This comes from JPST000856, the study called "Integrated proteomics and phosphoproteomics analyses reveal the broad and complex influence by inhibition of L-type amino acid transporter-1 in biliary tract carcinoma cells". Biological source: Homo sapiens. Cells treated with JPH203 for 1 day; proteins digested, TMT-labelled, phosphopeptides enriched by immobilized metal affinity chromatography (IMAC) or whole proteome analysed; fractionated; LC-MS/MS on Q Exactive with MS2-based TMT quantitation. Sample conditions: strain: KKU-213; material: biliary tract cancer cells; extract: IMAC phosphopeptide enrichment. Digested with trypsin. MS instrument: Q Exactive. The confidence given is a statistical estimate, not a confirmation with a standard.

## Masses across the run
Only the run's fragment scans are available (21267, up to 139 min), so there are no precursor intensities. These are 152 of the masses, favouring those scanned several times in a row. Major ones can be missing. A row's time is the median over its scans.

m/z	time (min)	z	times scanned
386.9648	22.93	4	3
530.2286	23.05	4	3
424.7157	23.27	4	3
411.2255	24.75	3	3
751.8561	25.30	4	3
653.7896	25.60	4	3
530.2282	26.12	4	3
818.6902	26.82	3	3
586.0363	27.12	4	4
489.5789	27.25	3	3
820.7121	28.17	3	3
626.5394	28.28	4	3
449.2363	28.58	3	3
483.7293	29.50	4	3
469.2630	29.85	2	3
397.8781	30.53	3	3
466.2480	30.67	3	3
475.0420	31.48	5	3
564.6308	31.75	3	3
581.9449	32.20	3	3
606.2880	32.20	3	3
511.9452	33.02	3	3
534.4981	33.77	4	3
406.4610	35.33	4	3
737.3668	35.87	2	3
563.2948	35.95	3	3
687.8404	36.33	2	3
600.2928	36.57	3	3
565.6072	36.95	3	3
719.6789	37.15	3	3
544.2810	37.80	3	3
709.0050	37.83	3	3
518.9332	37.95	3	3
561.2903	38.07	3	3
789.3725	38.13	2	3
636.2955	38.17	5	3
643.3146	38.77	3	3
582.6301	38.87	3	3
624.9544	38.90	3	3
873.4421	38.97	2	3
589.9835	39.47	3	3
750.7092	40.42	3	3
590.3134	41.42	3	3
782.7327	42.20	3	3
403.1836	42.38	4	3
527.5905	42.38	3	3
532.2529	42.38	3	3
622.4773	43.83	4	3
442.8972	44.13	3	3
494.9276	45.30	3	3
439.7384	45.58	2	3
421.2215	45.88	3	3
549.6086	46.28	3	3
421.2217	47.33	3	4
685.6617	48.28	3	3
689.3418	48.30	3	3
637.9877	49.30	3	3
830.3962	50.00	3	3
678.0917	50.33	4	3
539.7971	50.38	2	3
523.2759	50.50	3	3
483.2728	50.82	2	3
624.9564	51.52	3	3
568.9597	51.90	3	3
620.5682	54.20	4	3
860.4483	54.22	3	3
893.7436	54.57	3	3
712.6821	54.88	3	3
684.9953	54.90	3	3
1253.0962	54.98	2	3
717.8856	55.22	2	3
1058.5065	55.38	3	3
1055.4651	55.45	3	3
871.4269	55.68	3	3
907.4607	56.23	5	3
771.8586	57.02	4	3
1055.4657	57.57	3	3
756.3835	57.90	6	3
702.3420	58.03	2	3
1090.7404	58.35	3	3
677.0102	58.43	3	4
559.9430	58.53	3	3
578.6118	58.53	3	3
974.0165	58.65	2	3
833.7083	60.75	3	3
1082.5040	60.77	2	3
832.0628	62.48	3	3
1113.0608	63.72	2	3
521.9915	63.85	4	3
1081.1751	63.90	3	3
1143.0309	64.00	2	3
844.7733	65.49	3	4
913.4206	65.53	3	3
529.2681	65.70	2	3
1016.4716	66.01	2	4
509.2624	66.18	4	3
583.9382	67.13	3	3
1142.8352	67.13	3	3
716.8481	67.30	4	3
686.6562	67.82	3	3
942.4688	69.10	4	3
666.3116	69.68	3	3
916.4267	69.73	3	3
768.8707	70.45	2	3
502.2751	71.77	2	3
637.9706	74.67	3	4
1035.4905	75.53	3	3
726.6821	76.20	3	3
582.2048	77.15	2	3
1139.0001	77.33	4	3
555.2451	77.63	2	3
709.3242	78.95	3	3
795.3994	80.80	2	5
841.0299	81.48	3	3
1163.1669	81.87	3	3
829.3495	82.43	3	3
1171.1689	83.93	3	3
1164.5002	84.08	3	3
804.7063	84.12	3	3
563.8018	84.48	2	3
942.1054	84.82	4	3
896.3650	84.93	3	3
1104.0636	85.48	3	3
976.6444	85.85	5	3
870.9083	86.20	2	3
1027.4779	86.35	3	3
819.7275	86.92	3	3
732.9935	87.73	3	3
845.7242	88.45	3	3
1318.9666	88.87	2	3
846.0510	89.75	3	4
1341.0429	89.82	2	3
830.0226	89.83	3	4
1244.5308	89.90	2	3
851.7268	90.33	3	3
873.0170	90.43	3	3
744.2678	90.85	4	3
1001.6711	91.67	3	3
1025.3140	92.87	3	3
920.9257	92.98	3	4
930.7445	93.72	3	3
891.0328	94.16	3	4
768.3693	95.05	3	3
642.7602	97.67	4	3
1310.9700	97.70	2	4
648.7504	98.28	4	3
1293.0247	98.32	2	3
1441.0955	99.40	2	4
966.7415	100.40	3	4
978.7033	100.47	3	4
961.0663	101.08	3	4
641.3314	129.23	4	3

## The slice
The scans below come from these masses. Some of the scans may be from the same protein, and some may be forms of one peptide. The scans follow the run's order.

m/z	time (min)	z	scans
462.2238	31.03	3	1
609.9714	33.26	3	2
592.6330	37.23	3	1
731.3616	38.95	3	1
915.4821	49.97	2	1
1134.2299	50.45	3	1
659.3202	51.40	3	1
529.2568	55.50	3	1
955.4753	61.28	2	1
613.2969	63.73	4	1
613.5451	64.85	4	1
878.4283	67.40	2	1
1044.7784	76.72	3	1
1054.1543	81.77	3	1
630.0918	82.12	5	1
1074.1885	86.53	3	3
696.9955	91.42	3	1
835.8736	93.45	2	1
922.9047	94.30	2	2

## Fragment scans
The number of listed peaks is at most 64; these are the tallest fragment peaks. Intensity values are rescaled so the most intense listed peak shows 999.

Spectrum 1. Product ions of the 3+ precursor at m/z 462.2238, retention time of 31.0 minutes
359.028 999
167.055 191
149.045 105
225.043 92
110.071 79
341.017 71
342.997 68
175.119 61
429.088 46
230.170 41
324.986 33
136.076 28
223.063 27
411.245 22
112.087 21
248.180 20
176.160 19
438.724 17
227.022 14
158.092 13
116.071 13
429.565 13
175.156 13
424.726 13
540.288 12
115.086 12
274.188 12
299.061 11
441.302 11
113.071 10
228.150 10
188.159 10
Labelled peaks:
  175.119 y1 +R
  274.188 y2 +V
  411.245 y3 +H
  540.288 y4 +E
  158.092 y1-17
  228.150 b2-98^2
  438.724 b5-98^2
  429.565 precursor-98^3
  110.071 imm. H
  112.087 imm. R-17
  136.076 imm. Y
  230.170 intact tag
Peptide call: (+229.16)-S(+79.97)REYEHVR (leaning) or (+229.16)-SREY(+79.97)EHVR (doubtful)
Protein: Serine/threonine-protein kinase 10 (STK10, O94804)

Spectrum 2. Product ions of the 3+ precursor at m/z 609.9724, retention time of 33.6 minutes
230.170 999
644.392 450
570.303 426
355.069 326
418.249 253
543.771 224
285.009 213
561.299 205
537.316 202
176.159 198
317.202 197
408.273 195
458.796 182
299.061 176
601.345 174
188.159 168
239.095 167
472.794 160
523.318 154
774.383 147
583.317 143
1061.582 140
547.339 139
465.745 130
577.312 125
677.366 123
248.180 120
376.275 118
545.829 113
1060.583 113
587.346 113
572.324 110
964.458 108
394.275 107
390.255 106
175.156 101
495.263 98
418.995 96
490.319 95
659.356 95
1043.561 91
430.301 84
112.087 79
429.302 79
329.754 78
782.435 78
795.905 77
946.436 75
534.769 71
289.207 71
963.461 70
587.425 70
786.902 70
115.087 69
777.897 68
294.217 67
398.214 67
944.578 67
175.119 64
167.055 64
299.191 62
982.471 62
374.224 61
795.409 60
Labelled peaks:
  376.275 y1 +K(+229.16)
  490.319 y2 +N
  547.339 y3 +G
  644.392 y4 +P
  317.202 b1 +(+229.16)-S
  418.249 b2 +T
  572.324 b4 +PG
  659.356 b5 +S
  289.207 a1
  390.255 a2
  112.087 imm. R-17
  230.170 intact tag
Peptide call: (+229.16)-STPGSNRSS(+79.97)PGNK(+229.16) via the M+1 peak (tentative) or (+229.16)-STPGSNRS(+79.97)SPGNK(+229.16) via the M+1 peak (doubtful) or (+229.16)-STPGS(+79.97)N(+0.98)RSSPGNK(+229.16) (doubtful)
Protein: Isoform 4 of Zinc finger protein 185 (ZNF185, O15231-4) (or a close relative)

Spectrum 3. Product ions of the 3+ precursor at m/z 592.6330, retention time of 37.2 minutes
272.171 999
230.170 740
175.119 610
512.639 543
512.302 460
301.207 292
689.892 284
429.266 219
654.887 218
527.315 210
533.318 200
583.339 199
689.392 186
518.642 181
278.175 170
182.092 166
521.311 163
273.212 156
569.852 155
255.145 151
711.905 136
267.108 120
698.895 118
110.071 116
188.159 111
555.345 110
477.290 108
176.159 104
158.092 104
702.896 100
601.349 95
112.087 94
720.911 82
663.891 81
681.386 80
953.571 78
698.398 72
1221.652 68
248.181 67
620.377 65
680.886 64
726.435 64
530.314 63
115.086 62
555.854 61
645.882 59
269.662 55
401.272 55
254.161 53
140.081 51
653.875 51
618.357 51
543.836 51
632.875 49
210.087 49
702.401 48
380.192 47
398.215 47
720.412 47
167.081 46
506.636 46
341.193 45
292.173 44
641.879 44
Labelled peaks:
  175.119 y1 +R
  272.171 y2 +P
  301.207 b1 +(+229.16)-A
  429.266 b2 +Q
  530.314 b3 +T
  601.349 b4 +A
  698.398 b5 +P
  158.092 y1-17
  254.161 y2-18
  255.145 y2-17
  341.193 y3-98
  512.302 b3-18
  583.339 b4-18
  569.852 b7-98^2
  620.377 b8-98^2
  273.212 a1
  401.272 a2
  112.087 imm. R-17
  230.170 intact tag
Peptide call: (+229.16)-AQTAPT(+79.97)K(+229.16)TS(+79.97)PR (tentative) or (+229.16)-AQTAPTK(+229.16)T(+79.97)S(+79.97)PR (doubtful) or (+229.16)-AQT(+79.97)APTK(+229.16)TS(+79.97)PR (doubtful)
Protein: E3 ubiquitin-protein ligase TRIP12 (TRIP12, Q14669)

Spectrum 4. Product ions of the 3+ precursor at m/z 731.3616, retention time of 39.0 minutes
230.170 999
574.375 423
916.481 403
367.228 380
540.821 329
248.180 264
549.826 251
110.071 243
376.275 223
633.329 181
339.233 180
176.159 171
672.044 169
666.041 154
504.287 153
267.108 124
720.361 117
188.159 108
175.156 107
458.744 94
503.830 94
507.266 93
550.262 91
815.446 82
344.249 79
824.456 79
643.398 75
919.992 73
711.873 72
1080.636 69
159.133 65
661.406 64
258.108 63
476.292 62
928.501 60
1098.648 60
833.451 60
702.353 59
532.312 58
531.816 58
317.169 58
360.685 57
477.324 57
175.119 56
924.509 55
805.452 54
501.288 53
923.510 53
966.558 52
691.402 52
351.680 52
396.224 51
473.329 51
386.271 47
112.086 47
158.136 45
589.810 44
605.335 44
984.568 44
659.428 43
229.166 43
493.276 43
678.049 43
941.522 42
Labelled peaks:
  376.275 y1 +K(+229.16)
  477.324 y2 +T
  574.375 y3 +P
  589.810 y8^2
  367.228 b1 +(+229.16)-H
  504.287 b2 +H
  633.329 b3 +E
  317.169 b3^2
  720.361 b4 +S
  360.685 b4^2
  833.451 b5 +I
  643.398 y4-98
  1080.636 y8-98
  540.821 y8-98^2
  702.353 b4-18
  351.680 b4-18^2
  916.481 b6-98
  458.744 b6-98^2
  507.266 b7-98^2
  339.233 a1
  476.292 a2
  605.335 a3
  805.452 a5
  267.108 int HE
  110.071 imm. H
  112.086 imm. R-17
  230.170 intact tag
Peptide call: (+229.16)-HHESIT(+79.97)PPSRS(+79.97)PTK(+229.16) (tentative) or (+229.16)-HHESIT(+79.97)PPS(+79.97)RSPTK(+229.16) (tentative)
Protein: Structure-specific endonuclease subunit SLX4 (SLX4, Q8IY92)

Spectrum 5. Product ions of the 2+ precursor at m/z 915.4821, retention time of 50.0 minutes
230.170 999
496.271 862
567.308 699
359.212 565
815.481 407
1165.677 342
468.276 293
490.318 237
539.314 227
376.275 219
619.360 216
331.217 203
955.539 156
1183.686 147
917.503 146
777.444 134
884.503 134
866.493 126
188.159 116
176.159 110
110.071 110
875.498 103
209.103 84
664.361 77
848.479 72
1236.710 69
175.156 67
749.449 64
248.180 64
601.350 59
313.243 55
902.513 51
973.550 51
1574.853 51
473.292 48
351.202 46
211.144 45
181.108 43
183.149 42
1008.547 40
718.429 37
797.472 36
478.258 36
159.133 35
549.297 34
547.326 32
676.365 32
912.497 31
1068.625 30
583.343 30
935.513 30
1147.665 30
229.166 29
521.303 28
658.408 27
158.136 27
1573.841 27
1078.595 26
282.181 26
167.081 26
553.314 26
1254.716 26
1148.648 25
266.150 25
Labelled peaks:
  376.275 y1 +K(+229.16)
  490.318 y2 +N
  619.360 y3 +E
  718.429 y4 +V
  815.481 y5 +P
  359.212 b1 +(+229.16)-E
  496.271 b2 +H
  567.308 b3 +A
  664.361 b4 +P
  777.444 b5 +L
  848.479 b6 +A
  473.292 y2-17
  601.350 y3-18
  797.472 y5-18
  884.503 y6-98
  955.539 y7-98
  1068.625 y8-98
  1165.677 y9-98
  583.343 y9-98^2
  1236.710 y10-98
  478.258 b2-18
  549.297 b3-18
  917.503 b7-98
  331.217 a1
  468.276 a2
  539.314 a3
  749.449 a5
  866.493 precursor-98^2
  181.108 int HA-28
  183.149 int PL-28
  209.103 int HA
  211.144 int PL
  282.181 int APL
  110.071 imm. H
  230.170 intact tag
Peptide call: (+229.16)-EHAPLAS(+79.97)PVENK(+229.16) (confident)
Protein: Zinc finger and BTB domain-containing protein 21 (ZBTB21, Q9ULJ3)

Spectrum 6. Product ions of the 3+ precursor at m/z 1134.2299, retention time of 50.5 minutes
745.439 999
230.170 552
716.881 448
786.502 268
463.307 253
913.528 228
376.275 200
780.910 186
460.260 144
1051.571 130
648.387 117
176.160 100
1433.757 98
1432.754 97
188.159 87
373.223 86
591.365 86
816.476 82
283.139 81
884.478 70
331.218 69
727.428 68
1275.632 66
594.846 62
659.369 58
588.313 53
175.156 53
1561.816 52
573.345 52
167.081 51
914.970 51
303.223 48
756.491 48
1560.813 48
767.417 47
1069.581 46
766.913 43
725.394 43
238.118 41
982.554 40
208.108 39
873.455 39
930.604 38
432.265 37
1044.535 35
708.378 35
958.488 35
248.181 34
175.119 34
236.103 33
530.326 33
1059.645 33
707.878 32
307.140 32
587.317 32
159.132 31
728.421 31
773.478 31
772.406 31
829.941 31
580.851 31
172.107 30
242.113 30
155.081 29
Labelled peaks:
  376.275 y1 +K(+229.16)
  463.307 y2 +S
  591.365 y3 +Q
  648.387 y4 +G
  745.439 y5 +P
  373.223 y5^2
  816.476 y6 +A
  913.528 y7 +P
  331.218 b1 +(+229.16)-T
  460.260 b2 +E
  573.345 b3 +I
  930.604 b4 +K(+229.16)
  1059.645 b5 +E
  530.326 b5^2
  594.846 b6^2 +E
  659.369 b7^2 +E
  1432.754 b8 +D
  716.881 b8^2
  1560.813 b9 +Q
  780.910 b9^2
  727.428 y5-18
  982.554 y8-98
  1069.581 y9-98
  707.878 b8-18^2
  914.970 b12-17^2
  958.488 b13-17^2
  303.223 a1
  432.265 a2
  155.081 int PG
  283.139 int PGQ
  230.170 intact tag
  708.378 b8-18^2 M+1
  1433.757 b8 M+1
  1561.816 b9 M+1
Peptide call: (+229.16)-TEIK(+229.16)EEEDQPSTSATQSS(+79.97)PAPGQSK(+229.16) via the M+1 peak (fairly confident) or (+229.16)-TEIK(+229.16)EEEDQPSTSATQS(+79.97)SPAPGQSK(+229.16) via the M+1 peak (doubtful)
Protein: Histone acetyltransferase p300 (EP300, Q09472)

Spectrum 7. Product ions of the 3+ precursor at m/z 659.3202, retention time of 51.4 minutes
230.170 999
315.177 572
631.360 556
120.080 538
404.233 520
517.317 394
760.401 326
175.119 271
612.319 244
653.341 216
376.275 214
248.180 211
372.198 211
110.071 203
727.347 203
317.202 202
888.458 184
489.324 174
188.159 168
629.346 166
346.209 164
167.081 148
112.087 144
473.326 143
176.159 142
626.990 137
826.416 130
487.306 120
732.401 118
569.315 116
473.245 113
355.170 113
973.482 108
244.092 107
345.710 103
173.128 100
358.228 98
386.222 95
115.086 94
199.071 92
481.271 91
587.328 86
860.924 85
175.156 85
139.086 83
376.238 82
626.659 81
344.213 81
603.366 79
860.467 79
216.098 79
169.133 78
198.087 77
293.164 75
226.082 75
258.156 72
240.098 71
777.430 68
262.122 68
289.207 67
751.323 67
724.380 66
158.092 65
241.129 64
Labelled peaks:
  175.119 y1 +R
  317.202 b1 +(+229.16)-S
  404.233 b2 +S
  517.317 b3 +I
  631.360 b4 +N
  760.401 b5 +E
  888.458 b6 +Q
  158.092 y1-17
  372.198 y3-98
  629.346 y5-98
  315.177 y5-98^2
  386.222 b2-18
  289.207 a1
  376.238 a2
  489.324 a3
  603.366 a4
  860.467 a6
  626.659 precursor-98^3
  216.098 int NE-28
  226.082 int NE-18
  244.092 int NE
  258.156 int TR
  112.087 imm. R-17
  120.080 imm. F
  230.170 intact tag
  626.990 precursor-98^3 M+1
Peptide call: (+229.16)-SSINEQFVDTRQS(+79.97)R (leaning) or (+229.16)-SSINEQFVDT(+79.97)RQSR (doubtful)
Protein: FERM domain-containing protein 4B (FRMD4B, Q9Y2L6)

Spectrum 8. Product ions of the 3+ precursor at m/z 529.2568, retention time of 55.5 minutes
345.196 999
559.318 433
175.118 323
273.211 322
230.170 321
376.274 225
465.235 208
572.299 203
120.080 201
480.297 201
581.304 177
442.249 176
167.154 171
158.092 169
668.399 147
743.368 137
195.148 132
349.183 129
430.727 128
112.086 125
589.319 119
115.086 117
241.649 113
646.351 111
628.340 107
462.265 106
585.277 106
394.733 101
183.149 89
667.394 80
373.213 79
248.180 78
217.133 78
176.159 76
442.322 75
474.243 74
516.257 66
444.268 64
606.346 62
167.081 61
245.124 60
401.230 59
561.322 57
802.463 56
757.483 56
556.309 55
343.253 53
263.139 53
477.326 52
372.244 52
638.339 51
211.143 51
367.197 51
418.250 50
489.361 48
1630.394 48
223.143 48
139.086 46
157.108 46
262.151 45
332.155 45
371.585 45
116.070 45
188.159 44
Labelled peaks:
  175.118 y1 +R
  262.151 y2 +S
  349.183 y3 +S
  462.265 y4 +L
  559.318 y5 +P
  345.196 b1 +(+229.16)-D
  442.249 b2 +P
  589.319 b3 +F
  373.213 b4^2 +R
  430.727 b5^2 +D
  157.108 y1-18
  158.092 y1-17
  245.124 y2-17
  332.155 y3-17
  628.340 y6-98
  743.368 y7-98
  572.299 y10-98^2
  465.235 b6-98^2
  561.322 a3
  183.149 int PL-28
  211.143 int PL
  401.230 int PFR
  516.257 int PFRD
  112.086 imm. R-17
  120.080 imm. F
  230.170 intact tag
Peptide call: (+229.16)-DPFRDS(+79.97)PLSSR (confident)
Protein: Heat shock protein beta-8 (HSPB8, Q9UJY1)

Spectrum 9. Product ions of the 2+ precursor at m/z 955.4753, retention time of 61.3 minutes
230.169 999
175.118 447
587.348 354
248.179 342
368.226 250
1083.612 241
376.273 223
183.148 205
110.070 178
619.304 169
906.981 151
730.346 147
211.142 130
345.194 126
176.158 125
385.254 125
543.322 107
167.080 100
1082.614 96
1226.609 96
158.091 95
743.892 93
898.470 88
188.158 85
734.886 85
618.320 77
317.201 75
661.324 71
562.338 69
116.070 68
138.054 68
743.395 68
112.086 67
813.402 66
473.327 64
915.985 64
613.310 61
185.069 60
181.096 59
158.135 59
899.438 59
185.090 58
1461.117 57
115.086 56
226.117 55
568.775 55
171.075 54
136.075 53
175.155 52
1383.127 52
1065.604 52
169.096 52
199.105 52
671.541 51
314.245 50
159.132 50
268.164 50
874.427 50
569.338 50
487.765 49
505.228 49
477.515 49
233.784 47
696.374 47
Labelled peaks:
  175.118 y1 +R
  385.254 y3 +PI
  587.348 y5 +TT
  1082.614 y10
  345.194 b1 +(+229.16)-D
  505.228 b2 +C(+57.02)
  661.324 b3 +R
  158.091 y1-17
  368.226 y3-17
  569.338 y5-18
  730.346 b4-98
  613.310 b9-98^2
  317.201 a1
  268.164 int PGL
  112.086 imm. R-17
  230.169 intact tag
Peptide call: (+229.16)-DC(+57.02)RS(+79.97)PGLLDTTPIR (confident)
Protein: Structure-specific endonuclease subunit SLX4 (SLX4, Q8IY92)

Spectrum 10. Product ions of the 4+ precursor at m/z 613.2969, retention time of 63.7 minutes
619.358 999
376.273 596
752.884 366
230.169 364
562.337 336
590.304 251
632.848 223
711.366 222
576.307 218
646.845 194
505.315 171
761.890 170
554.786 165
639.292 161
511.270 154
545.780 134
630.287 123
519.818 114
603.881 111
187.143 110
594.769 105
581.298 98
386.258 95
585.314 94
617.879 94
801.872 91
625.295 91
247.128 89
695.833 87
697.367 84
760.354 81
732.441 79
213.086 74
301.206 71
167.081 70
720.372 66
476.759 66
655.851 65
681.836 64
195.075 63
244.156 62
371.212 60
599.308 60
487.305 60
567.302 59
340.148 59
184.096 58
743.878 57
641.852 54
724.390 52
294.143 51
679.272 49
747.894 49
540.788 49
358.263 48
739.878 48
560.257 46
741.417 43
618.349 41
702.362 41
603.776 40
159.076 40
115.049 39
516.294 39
Labelled peaks:
  376.273 y1 +K(+229.16)
  505.315 y2 +E
  562.337 y3 +G
  619.358 y4 +G
  732.441 y5 +L
  301.206 b1 +(+229.16)-A
  516.294 b3 +SQ
  358.263 y1-18
  487.305 y2-18
  244.156 y2-18^2
  585.314 b4-98
  741.417 b5-98
  371.212 b5-98^2
  476.759 b7-98^2
  560.257 b8-98^2
  603.776 b9-98^2
  639.292 b10-98^2
  679.272 b10-18^2
  695.833 b11-98^2
  760.354 b12-98^2
  230.169 intact tag
Peptide call: (+229.16)-ASQS(+79.97)RPNS(+79.97)SALETLGGEK(+229.16) (tentative) or (+229.16)-AS(+79.97)QSRPNS(+79.97)SALETLGGEK(+229.16) (doubtful) or (+229.16)-ASQS(+79.97)RPNSS(+79.97)ALETLGGEK(+229.16) (doubtful)
Protein: Serine/threonine-protein kinase 10 (STK10, O94804)

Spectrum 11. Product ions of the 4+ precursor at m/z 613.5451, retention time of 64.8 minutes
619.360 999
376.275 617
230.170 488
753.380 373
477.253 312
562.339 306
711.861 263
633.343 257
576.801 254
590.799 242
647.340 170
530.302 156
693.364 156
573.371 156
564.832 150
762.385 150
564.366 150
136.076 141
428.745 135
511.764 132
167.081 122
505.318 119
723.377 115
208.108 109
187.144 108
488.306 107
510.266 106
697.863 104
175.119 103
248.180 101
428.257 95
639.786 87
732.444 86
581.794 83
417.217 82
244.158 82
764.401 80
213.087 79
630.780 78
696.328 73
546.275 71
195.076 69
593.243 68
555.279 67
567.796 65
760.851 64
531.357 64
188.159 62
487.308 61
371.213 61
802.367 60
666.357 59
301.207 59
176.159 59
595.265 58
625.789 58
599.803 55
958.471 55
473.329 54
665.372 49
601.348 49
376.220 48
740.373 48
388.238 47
Labelled peaks:
  376.275 y1 +K(+229.16)
  505.318 y2 +E
  562.339 y3 +G
  619.360 y4 +G
  732.444 y5 +L
  301.207 b1 +(+229.16)-A
  388.238 b2 +S
  428.745 b6^2
  487.308 y2-18
  244.158 y2-18^2
  601.348 y4-18
  564.832 y9-18^2
  371.213 b5-18^2
  477.253 b7-18^2
  639.786 b10-98^2
  696.328 b11-98^2
  760.851 b12-98^2
  488.306 a3
  230.170 intact tag
Peptide call: (+229.16)-ASQSRPN(+0.98)S(+79.97)S(+79.97)ALETLGGEK(+229.16) (fairly confident)
Protein: Serine/threonine-protein kinase 10 (STK10, O94804)

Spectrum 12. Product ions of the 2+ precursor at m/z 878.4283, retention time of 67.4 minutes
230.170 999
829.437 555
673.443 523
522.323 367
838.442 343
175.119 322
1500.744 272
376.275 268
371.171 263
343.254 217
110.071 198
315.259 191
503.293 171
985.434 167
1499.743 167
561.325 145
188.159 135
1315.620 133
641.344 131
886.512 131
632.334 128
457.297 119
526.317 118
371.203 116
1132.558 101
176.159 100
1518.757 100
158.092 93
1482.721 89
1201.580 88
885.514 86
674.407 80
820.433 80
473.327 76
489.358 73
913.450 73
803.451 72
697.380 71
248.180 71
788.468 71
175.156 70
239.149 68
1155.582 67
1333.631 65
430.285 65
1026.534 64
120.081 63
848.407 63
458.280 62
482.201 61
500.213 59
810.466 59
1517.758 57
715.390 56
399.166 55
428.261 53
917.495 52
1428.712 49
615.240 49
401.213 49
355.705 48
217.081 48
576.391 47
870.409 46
Labelled peaks:
  175.119 y1 +R
  503.293 y5
  632.334 y6 +E
  848.407 y8 +SE
  1132.558 y12
  343.254 b1 +(+229.16)-L
  457.297 b2 +N
  158.092 y1-17
  1201.580 y13-98
  1315.620 y14-98
  526.317 b3-98
  697.380 b6-98
  810.466 b7-98
  1026.534 b9-98
  1155.582 b10-98
  315.259 a1
  829.437 precursor-98^2
  230.170 intact tag
Peptide call: (+229.16)-LNS(+79.97)GGGLSEELGSAR (confident)
Protein: Histone-lysine N-methyltransferase EHMT2 (EHMT2, Q96KQ7)

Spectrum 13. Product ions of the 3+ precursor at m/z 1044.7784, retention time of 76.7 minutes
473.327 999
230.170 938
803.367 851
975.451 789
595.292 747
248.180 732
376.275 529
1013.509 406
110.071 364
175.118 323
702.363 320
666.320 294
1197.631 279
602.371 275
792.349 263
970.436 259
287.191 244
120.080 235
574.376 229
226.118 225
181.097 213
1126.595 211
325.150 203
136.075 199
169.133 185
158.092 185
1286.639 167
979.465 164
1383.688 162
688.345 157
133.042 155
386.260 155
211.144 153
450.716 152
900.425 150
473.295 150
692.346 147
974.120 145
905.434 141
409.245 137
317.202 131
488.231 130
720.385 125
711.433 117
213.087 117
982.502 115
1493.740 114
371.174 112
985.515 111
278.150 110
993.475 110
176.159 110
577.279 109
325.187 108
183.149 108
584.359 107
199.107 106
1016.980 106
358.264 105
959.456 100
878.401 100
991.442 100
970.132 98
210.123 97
Labelled peaks:
  175.118 y1 +R
  792.349 y6
  905.434 y7 +L
  287.191 b1 +(+229.16)-G
  386.260 b2 +V
  473.295 b3 +S
  702.363 b5 +ND
  158.092 y1-17
  959.456 b8-98
  358.264 a2
  120.080 imm. F
  133.042 imm. C(cam)
  230.170 intact tag
Peptide call: (+229.16)-GVSNDT(+79.97)SSLET(+79.97)ERGFEELPLC(+57.02)SC(+57.02)R (doubtful) or (+229.16)-GVSNDTS(+79.97)SLET(+79.97)ERGFEELPLC(+57.02)SC(+57.02)R (doubtful) or (+229.16)-GVSNDT(+79.97)S(+79.97)SLETERGFEELPLC(+57.02)SC(+57.02)R (doubtful) or (+229.16)-GVSNDT(+79.97)SS(+79.97)LETERGFEELPLC(+57.02)SC(+57.02)R (doubtful)
Protein: Histone-lysine N-methyltransferase EHMT2 (EHMT2, Q96KQ7), if the peptide is right

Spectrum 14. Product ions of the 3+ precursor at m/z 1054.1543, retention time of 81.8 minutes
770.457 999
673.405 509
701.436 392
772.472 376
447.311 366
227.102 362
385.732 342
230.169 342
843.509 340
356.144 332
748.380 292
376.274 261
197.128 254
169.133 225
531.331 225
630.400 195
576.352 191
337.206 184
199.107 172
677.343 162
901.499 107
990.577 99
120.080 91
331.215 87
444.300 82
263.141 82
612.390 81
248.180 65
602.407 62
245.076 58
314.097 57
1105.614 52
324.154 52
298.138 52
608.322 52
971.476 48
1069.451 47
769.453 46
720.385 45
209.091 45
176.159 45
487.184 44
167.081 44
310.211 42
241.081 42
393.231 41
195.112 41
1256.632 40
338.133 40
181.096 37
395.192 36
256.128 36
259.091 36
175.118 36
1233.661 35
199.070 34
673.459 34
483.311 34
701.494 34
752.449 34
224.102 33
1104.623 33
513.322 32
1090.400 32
Labelled peaks:
  376.274 y1 +K(+229.16)
  447.311 y2 +A
  576.352 y3 +E
  673.405 y4 +P
  337.206 y4^2
  770.457 y5 +P
  385.732 y5^2
  331.215 b1 +(+229.16)-T
  444.300 b2 +L
  531.331 b3 +S
  630.400 b4 +V
  701.436 b5 +A
  772.472 b6 +A
  843.509 b7 +A
  990.577 b8 +F
  1104.623 b9 +N
  1233.661 b10 +E
  752.449 y5-18
  513.322 b3-18
  612.390 b4-18
  602.407 a4
  195.112 int PP
  199.107 int EP-28
  209.091 int EP-18
  227.102 int EP
  241.081 int EE-18
  245.076 int ED
  259.091 int EE
  298.138 int PEA
  324.154 int PPE
  338.133 int EPE-18
  356.144 int EPE
  395.192 int PPEA
  120.080 imm. F
  230.169 intact tag
Peptide call: (+229.16)-TLSVAAAFNEDEDS(+79.97)EPEEM(+15.99)PPEAK(+229.16) (confident)
Protein: PEST proteolytic signal-containing nuclear protein (PCNP, Q8WW12)

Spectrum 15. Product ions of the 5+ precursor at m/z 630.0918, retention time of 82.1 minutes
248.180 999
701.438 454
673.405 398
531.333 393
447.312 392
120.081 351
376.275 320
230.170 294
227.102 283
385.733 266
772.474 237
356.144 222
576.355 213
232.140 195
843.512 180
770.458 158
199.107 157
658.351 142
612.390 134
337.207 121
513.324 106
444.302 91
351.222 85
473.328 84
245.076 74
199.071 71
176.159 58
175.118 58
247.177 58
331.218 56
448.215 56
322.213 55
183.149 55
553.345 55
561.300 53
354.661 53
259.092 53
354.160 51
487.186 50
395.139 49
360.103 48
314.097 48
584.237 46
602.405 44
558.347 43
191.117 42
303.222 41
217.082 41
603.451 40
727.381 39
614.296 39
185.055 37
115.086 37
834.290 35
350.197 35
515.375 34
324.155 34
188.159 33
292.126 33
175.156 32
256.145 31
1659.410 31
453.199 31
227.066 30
Labelled peaks:
  376.275 y1 +K(+229.16)
  447.312 y2 +A
  576.355 y3 +E
  673.405 y4 +P
  337.207 y4^2
  770.458 y5 +P
  385.733 y5^2
  331.218 b1 +(+229.16)-T
  444.302 b2 +L
  531.333 b3 +S
  701.438 b5 +VA
  772.474 b6 +A
  843.512 b7 +A
  558.347 y3-18
  513.324 b3-18
  612.390 b4-18
  303.222 a1
  199.107 int EP-28
  217.082 int ED-28
  227.066 int ED-18
  227.102 int EP
  245.076 int ED
  259.092 int EE
  324.155 int PPE
  356.144 int EPE
  360.103 int DED
  487.186 int PEEM
  584.237 int PEEMP
  120.081 imm. F
  230.170 intact tag
Peptide call: (+229.16)-TLSVAAAFNEDEDS(+79.97)EPEEMPPEAK(+229.16) via the M+2 peak (tentative) or (+229.16)-TLSVAAAFN(+0.98)EDEDS(+79.97)EPEEMPPEAK(+229.16) via the M+1 peak (doubtful)
Protein: PEST proteolytic signal-containing nuclear protein (PCNP, Q8WW12)

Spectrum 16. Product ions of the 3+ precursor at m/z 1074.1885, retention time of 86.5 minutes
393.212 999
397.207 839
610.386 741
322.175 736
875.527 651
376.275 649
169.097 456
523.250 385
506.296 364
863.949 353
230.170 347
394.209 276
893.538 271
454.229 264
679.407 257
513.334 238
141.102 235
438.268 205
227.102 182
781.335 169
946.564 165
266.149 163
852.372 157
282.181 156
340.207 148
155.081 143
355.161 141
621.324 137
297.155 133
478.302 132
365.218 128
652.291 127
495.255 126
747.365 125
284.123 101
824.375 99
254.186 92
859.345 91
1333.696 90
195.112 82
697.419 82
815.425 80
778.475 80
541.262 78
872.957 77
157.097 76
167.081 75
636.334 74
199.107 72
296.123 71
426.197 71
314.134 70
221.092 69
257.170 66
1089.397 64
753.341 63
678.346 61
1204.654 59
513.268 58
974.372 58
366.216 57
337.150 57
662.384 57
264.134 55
Labelled peaks: no ion series assigned
Peptide call: no reliable match

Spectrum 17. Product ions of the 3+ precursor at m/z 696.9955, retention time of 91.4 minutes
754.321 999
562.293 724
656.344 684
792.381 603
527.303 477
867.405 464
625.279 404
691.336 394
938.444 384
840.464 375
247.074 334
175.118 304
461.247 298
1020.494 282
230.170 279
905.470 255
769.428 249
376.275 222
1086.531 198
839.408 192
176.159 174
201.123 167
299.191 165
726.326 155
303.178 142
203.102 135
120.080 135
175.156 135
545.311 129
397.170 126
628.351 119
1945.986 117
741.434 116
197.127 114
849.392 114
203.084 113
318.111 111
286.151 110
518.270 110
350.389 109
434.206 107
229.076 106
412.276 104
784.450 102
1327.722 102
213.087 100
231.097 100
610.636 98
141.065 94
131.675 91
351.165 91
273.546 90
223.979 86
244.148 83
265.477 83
Labelled peaks:
  175.118 y1 +R
  303.178 y2 +Q
  461.247 y4 +GT
  562.293 y5 +T
  691.336 y6 +E
  792.381 y7 +T
  905.470 y8 +L
  1020.494 y9 +D
  397.170 b1 +(+229.16)-S(+79.97)
  625.279 b3 +LD
  754.321 b4 +E
  867.405 b5 +I
  938.444 b6 +A
  286.151 y2-17
  412.276 b2-98
  527.303 b3-98
  656.344 b4-98
  769.428 b5-98
  849.392 b5-18
  840.464 b6-98
  1086.531 b8-98
  726.326 a4
  839.408 a5
  203.084 int AM
  203.102 int TE-28
  213.087 int TE-18
  231.097 int TE
  247.074 int MD
  318.111 int AMD
  230.170 intact tag
Peptide call: (+229.16)-S(+79.97)LDEIAMDLTETGTQR (confident)
Protein: FERM domain-containing protein 4B (FRMD4B, Q9Y2L6)

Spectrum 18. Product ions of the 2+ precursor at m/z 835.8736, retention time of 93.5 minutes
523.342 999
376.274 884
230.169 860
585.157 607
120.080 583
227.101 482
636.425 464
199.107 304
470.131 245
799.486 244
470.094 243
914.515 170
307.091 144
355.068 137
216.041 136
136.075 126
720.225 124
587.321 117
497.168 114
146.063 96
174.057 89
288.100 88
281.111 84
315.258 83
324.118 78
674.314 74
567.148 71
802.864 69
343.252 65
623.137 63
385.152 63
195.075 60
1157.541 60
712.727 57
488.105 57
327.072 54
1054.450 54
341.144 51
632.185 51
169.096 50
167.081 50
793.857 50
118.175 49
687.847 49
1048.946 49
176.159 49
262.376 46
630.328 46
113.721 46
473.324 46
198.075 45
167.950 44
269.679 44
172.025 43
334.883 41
Labelled peaks:
  376.274 y1 +K(+229.16)
  523.342 y2 +F
  636.425 y3 +L
  799.486 y4 +Y
  914.515 y5 +D
  1157.541 y6 +Y(+79.97)
  174.057 b1 +(+42.01)-M
  288.100 b2 +N
  385.152 b3 +P
  497.168 b4-17
  146.063 a1
  199.107 int PE-28
  227.101 int PE
  341.144 int NPE
  470.094 int EY(+79.97)D-18
  470.131 int PEY(+79.97)
  488.105 int EY(+79.97)D
  585.157 int PEY(+79.97)D
  120.080 imm. F
  136.075 imm. Y
  216.041 imm. Y(ph)
  230.169 intact tag
Peptide call: (+42.01)-MNPEY(+79.97)DYLFK(+229.16) (confident)
Protein: Ras-related protein Rab-1A (RAB1A, P62820) (or a close relative)

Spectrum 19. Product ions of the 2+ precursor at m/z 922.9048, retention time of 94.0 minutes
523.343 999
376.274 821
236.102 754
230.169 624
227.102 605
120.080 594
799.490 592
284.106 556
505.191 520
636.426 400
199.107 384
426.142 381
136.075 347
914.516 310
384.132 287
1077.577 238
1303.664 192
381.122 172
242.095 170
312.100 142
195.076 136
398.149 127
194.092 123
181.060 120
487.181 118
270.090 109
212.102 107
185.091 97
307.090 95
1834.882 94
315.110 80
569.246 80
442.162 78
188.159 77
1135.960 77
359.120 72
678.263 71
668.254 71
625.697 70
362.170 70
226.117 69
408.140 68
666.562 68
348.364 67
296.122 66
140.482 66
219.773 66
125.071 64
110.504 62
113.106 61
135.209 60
Against scan 18, this peptide measures about 174.06 Da heavier. Shared peaks include scan 18's y1, y2, y3, y4 and y5.
Labelled peaks:
  376.274 y1 +K(+229.16)
  523.343 y2 +F
  636.426 y3 +L
  799.490 y4 +Y
  914.516 y5 +D
  1077.577 y6 +Y
  1303.664 y8 +PE
  408.140 int EYD
  442.162 int YDY
  505.191 int PEYD
  668.254 int PEYDY
  120.080 imm. F
  136.075 imm. Y
  230.169 intact tag
Peptide call: (+42.01)-S(+79.97)SMNPEYDYLFK(+229.16) (tentative) or (+42.01)-SS(+79.97)MNPEYDYLFK(+229.16) (tentative)
Protein: Ras-related protein Rab-1A (RAB1A, P62820)

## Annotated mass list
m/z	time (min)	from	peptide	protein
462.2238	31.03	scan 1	(+229.16)-S(+79.97)REYEHVR (site uncertain)	STK10
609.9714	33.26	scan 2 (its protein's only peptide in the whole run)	(+229.16)-STPGSNRSS(+79.97)PGNK(+229.16) via the M+1 peak (modification uncertain)	ZNF185 (or a close relative) (rests on one peptide)
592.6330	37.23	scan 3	(+229.16)-AQTAPT(+79.97)K(+229.16)TS(+79.97)PR (site uncertain)	TRIP12
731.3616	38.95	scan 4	(+229.16)-HHESIT(+79.97)PPSRS(+79.97)PTK(+229.16) (site uncertain)	SLX4
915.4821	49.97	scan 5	(+229.16)-EHAPLAS(+79.97)PVENK(+229.16)	ZBTB21
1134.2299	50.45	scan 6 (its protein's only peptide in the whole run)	(+229.16)-TEIK(+229.16)EEEDQPSTSATQSS(+79.97)PAPGQSK(+229.16) via the M+1 peak (site uncertain)	EP300 (rests on one peptide)
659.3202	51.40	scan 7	(+229.16)-SSINEQFVDTRQS(+79.97)R (site uncertain)	FRMD4B
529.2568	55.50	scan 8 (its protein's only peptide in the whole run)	(+229.16)-DPFRDS(+79.97)PLSSR	HSPB8 (rests on one peptide)
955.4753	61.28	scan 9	(+229.16)-DC(+57.02)RS(+79.97)PGLLDTTPIR	SLX4
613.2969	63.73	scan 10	(+229.16)-ASQS(+79.97)RPNS(+79.97)SALETLGGEK(+229.16) (site uncertain)	STK10
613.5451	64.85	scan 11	(+229.16)-ASQSRPN(+0.98)S(+79.97)S(+79.97)ALETLGGEK(+229.16)	STK10
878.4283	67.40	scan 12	(+229.16)-LNS(+79.97)GGGLSEELGSAR	EHMT2
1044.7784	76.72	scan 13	(+229.16)-GVSNDT(+79.97)SSLET(+79.97)ERGFEELPLC(+57.02)SC(+57.02)R (only a guess)	EHMT2, if the peptide is right
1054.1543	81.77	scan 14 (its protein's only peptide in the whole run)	(+229.16)-TLSVAAAFNEDEDS(+79.97)EPEEM(+15.99)PPEAK(+229.16)	PCNP (rests on one peptide)
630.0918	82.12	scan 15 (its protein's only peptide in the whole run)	(+229.16)-TLSVAAAFNEDEDS(+79.97)EPEEMPPEAK(+229.16) via the M+2 peak (uncertain)	PCNP (rests on one peptide)
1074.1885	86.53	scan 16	unlabelled	-
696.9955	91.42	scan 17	(+229.16)-S(+79.97)LDEIAMDLTETGTQR	FRMD4B
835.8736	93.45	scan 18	(+42.01)-MNPEY(+79.97)DYLFK(+229.16)	RAB1A (or a close relative)
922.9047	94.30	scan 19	(+42.01)-S(+79.97)SMNPEYDYLFK(+229.16) (site uncertain)	RAB1A

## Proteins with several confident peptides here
- Scans 1, 10 and 11: 2 peptides of Serine/threonine-protein kinase 10 (STK10, O94804). These scans cover residues 20-27 and 447-464 of its 968 residues.
- Scans 4 and 9: 2 peptides of Structure-specific endonuclease subunit SLX4 (SLX4, Q8IY92). These scans cover residues 1466-1479 and 1671-1684 of its 1834 residues.
- Scans 7 and 17: 2 peptides of FERM domain-containing protein 4B (FRMD4B, Q9Y2L6). These scans cover residues 372-387 and 627-640 of its 1034 residues.
- Scans 18 and 19: 2 peptides of Ras-related protein Rab-1A (RAB1A, P62820). These scans cover residues 2-13 of its 205 residues. 1 of the peptides could also come from a close relative.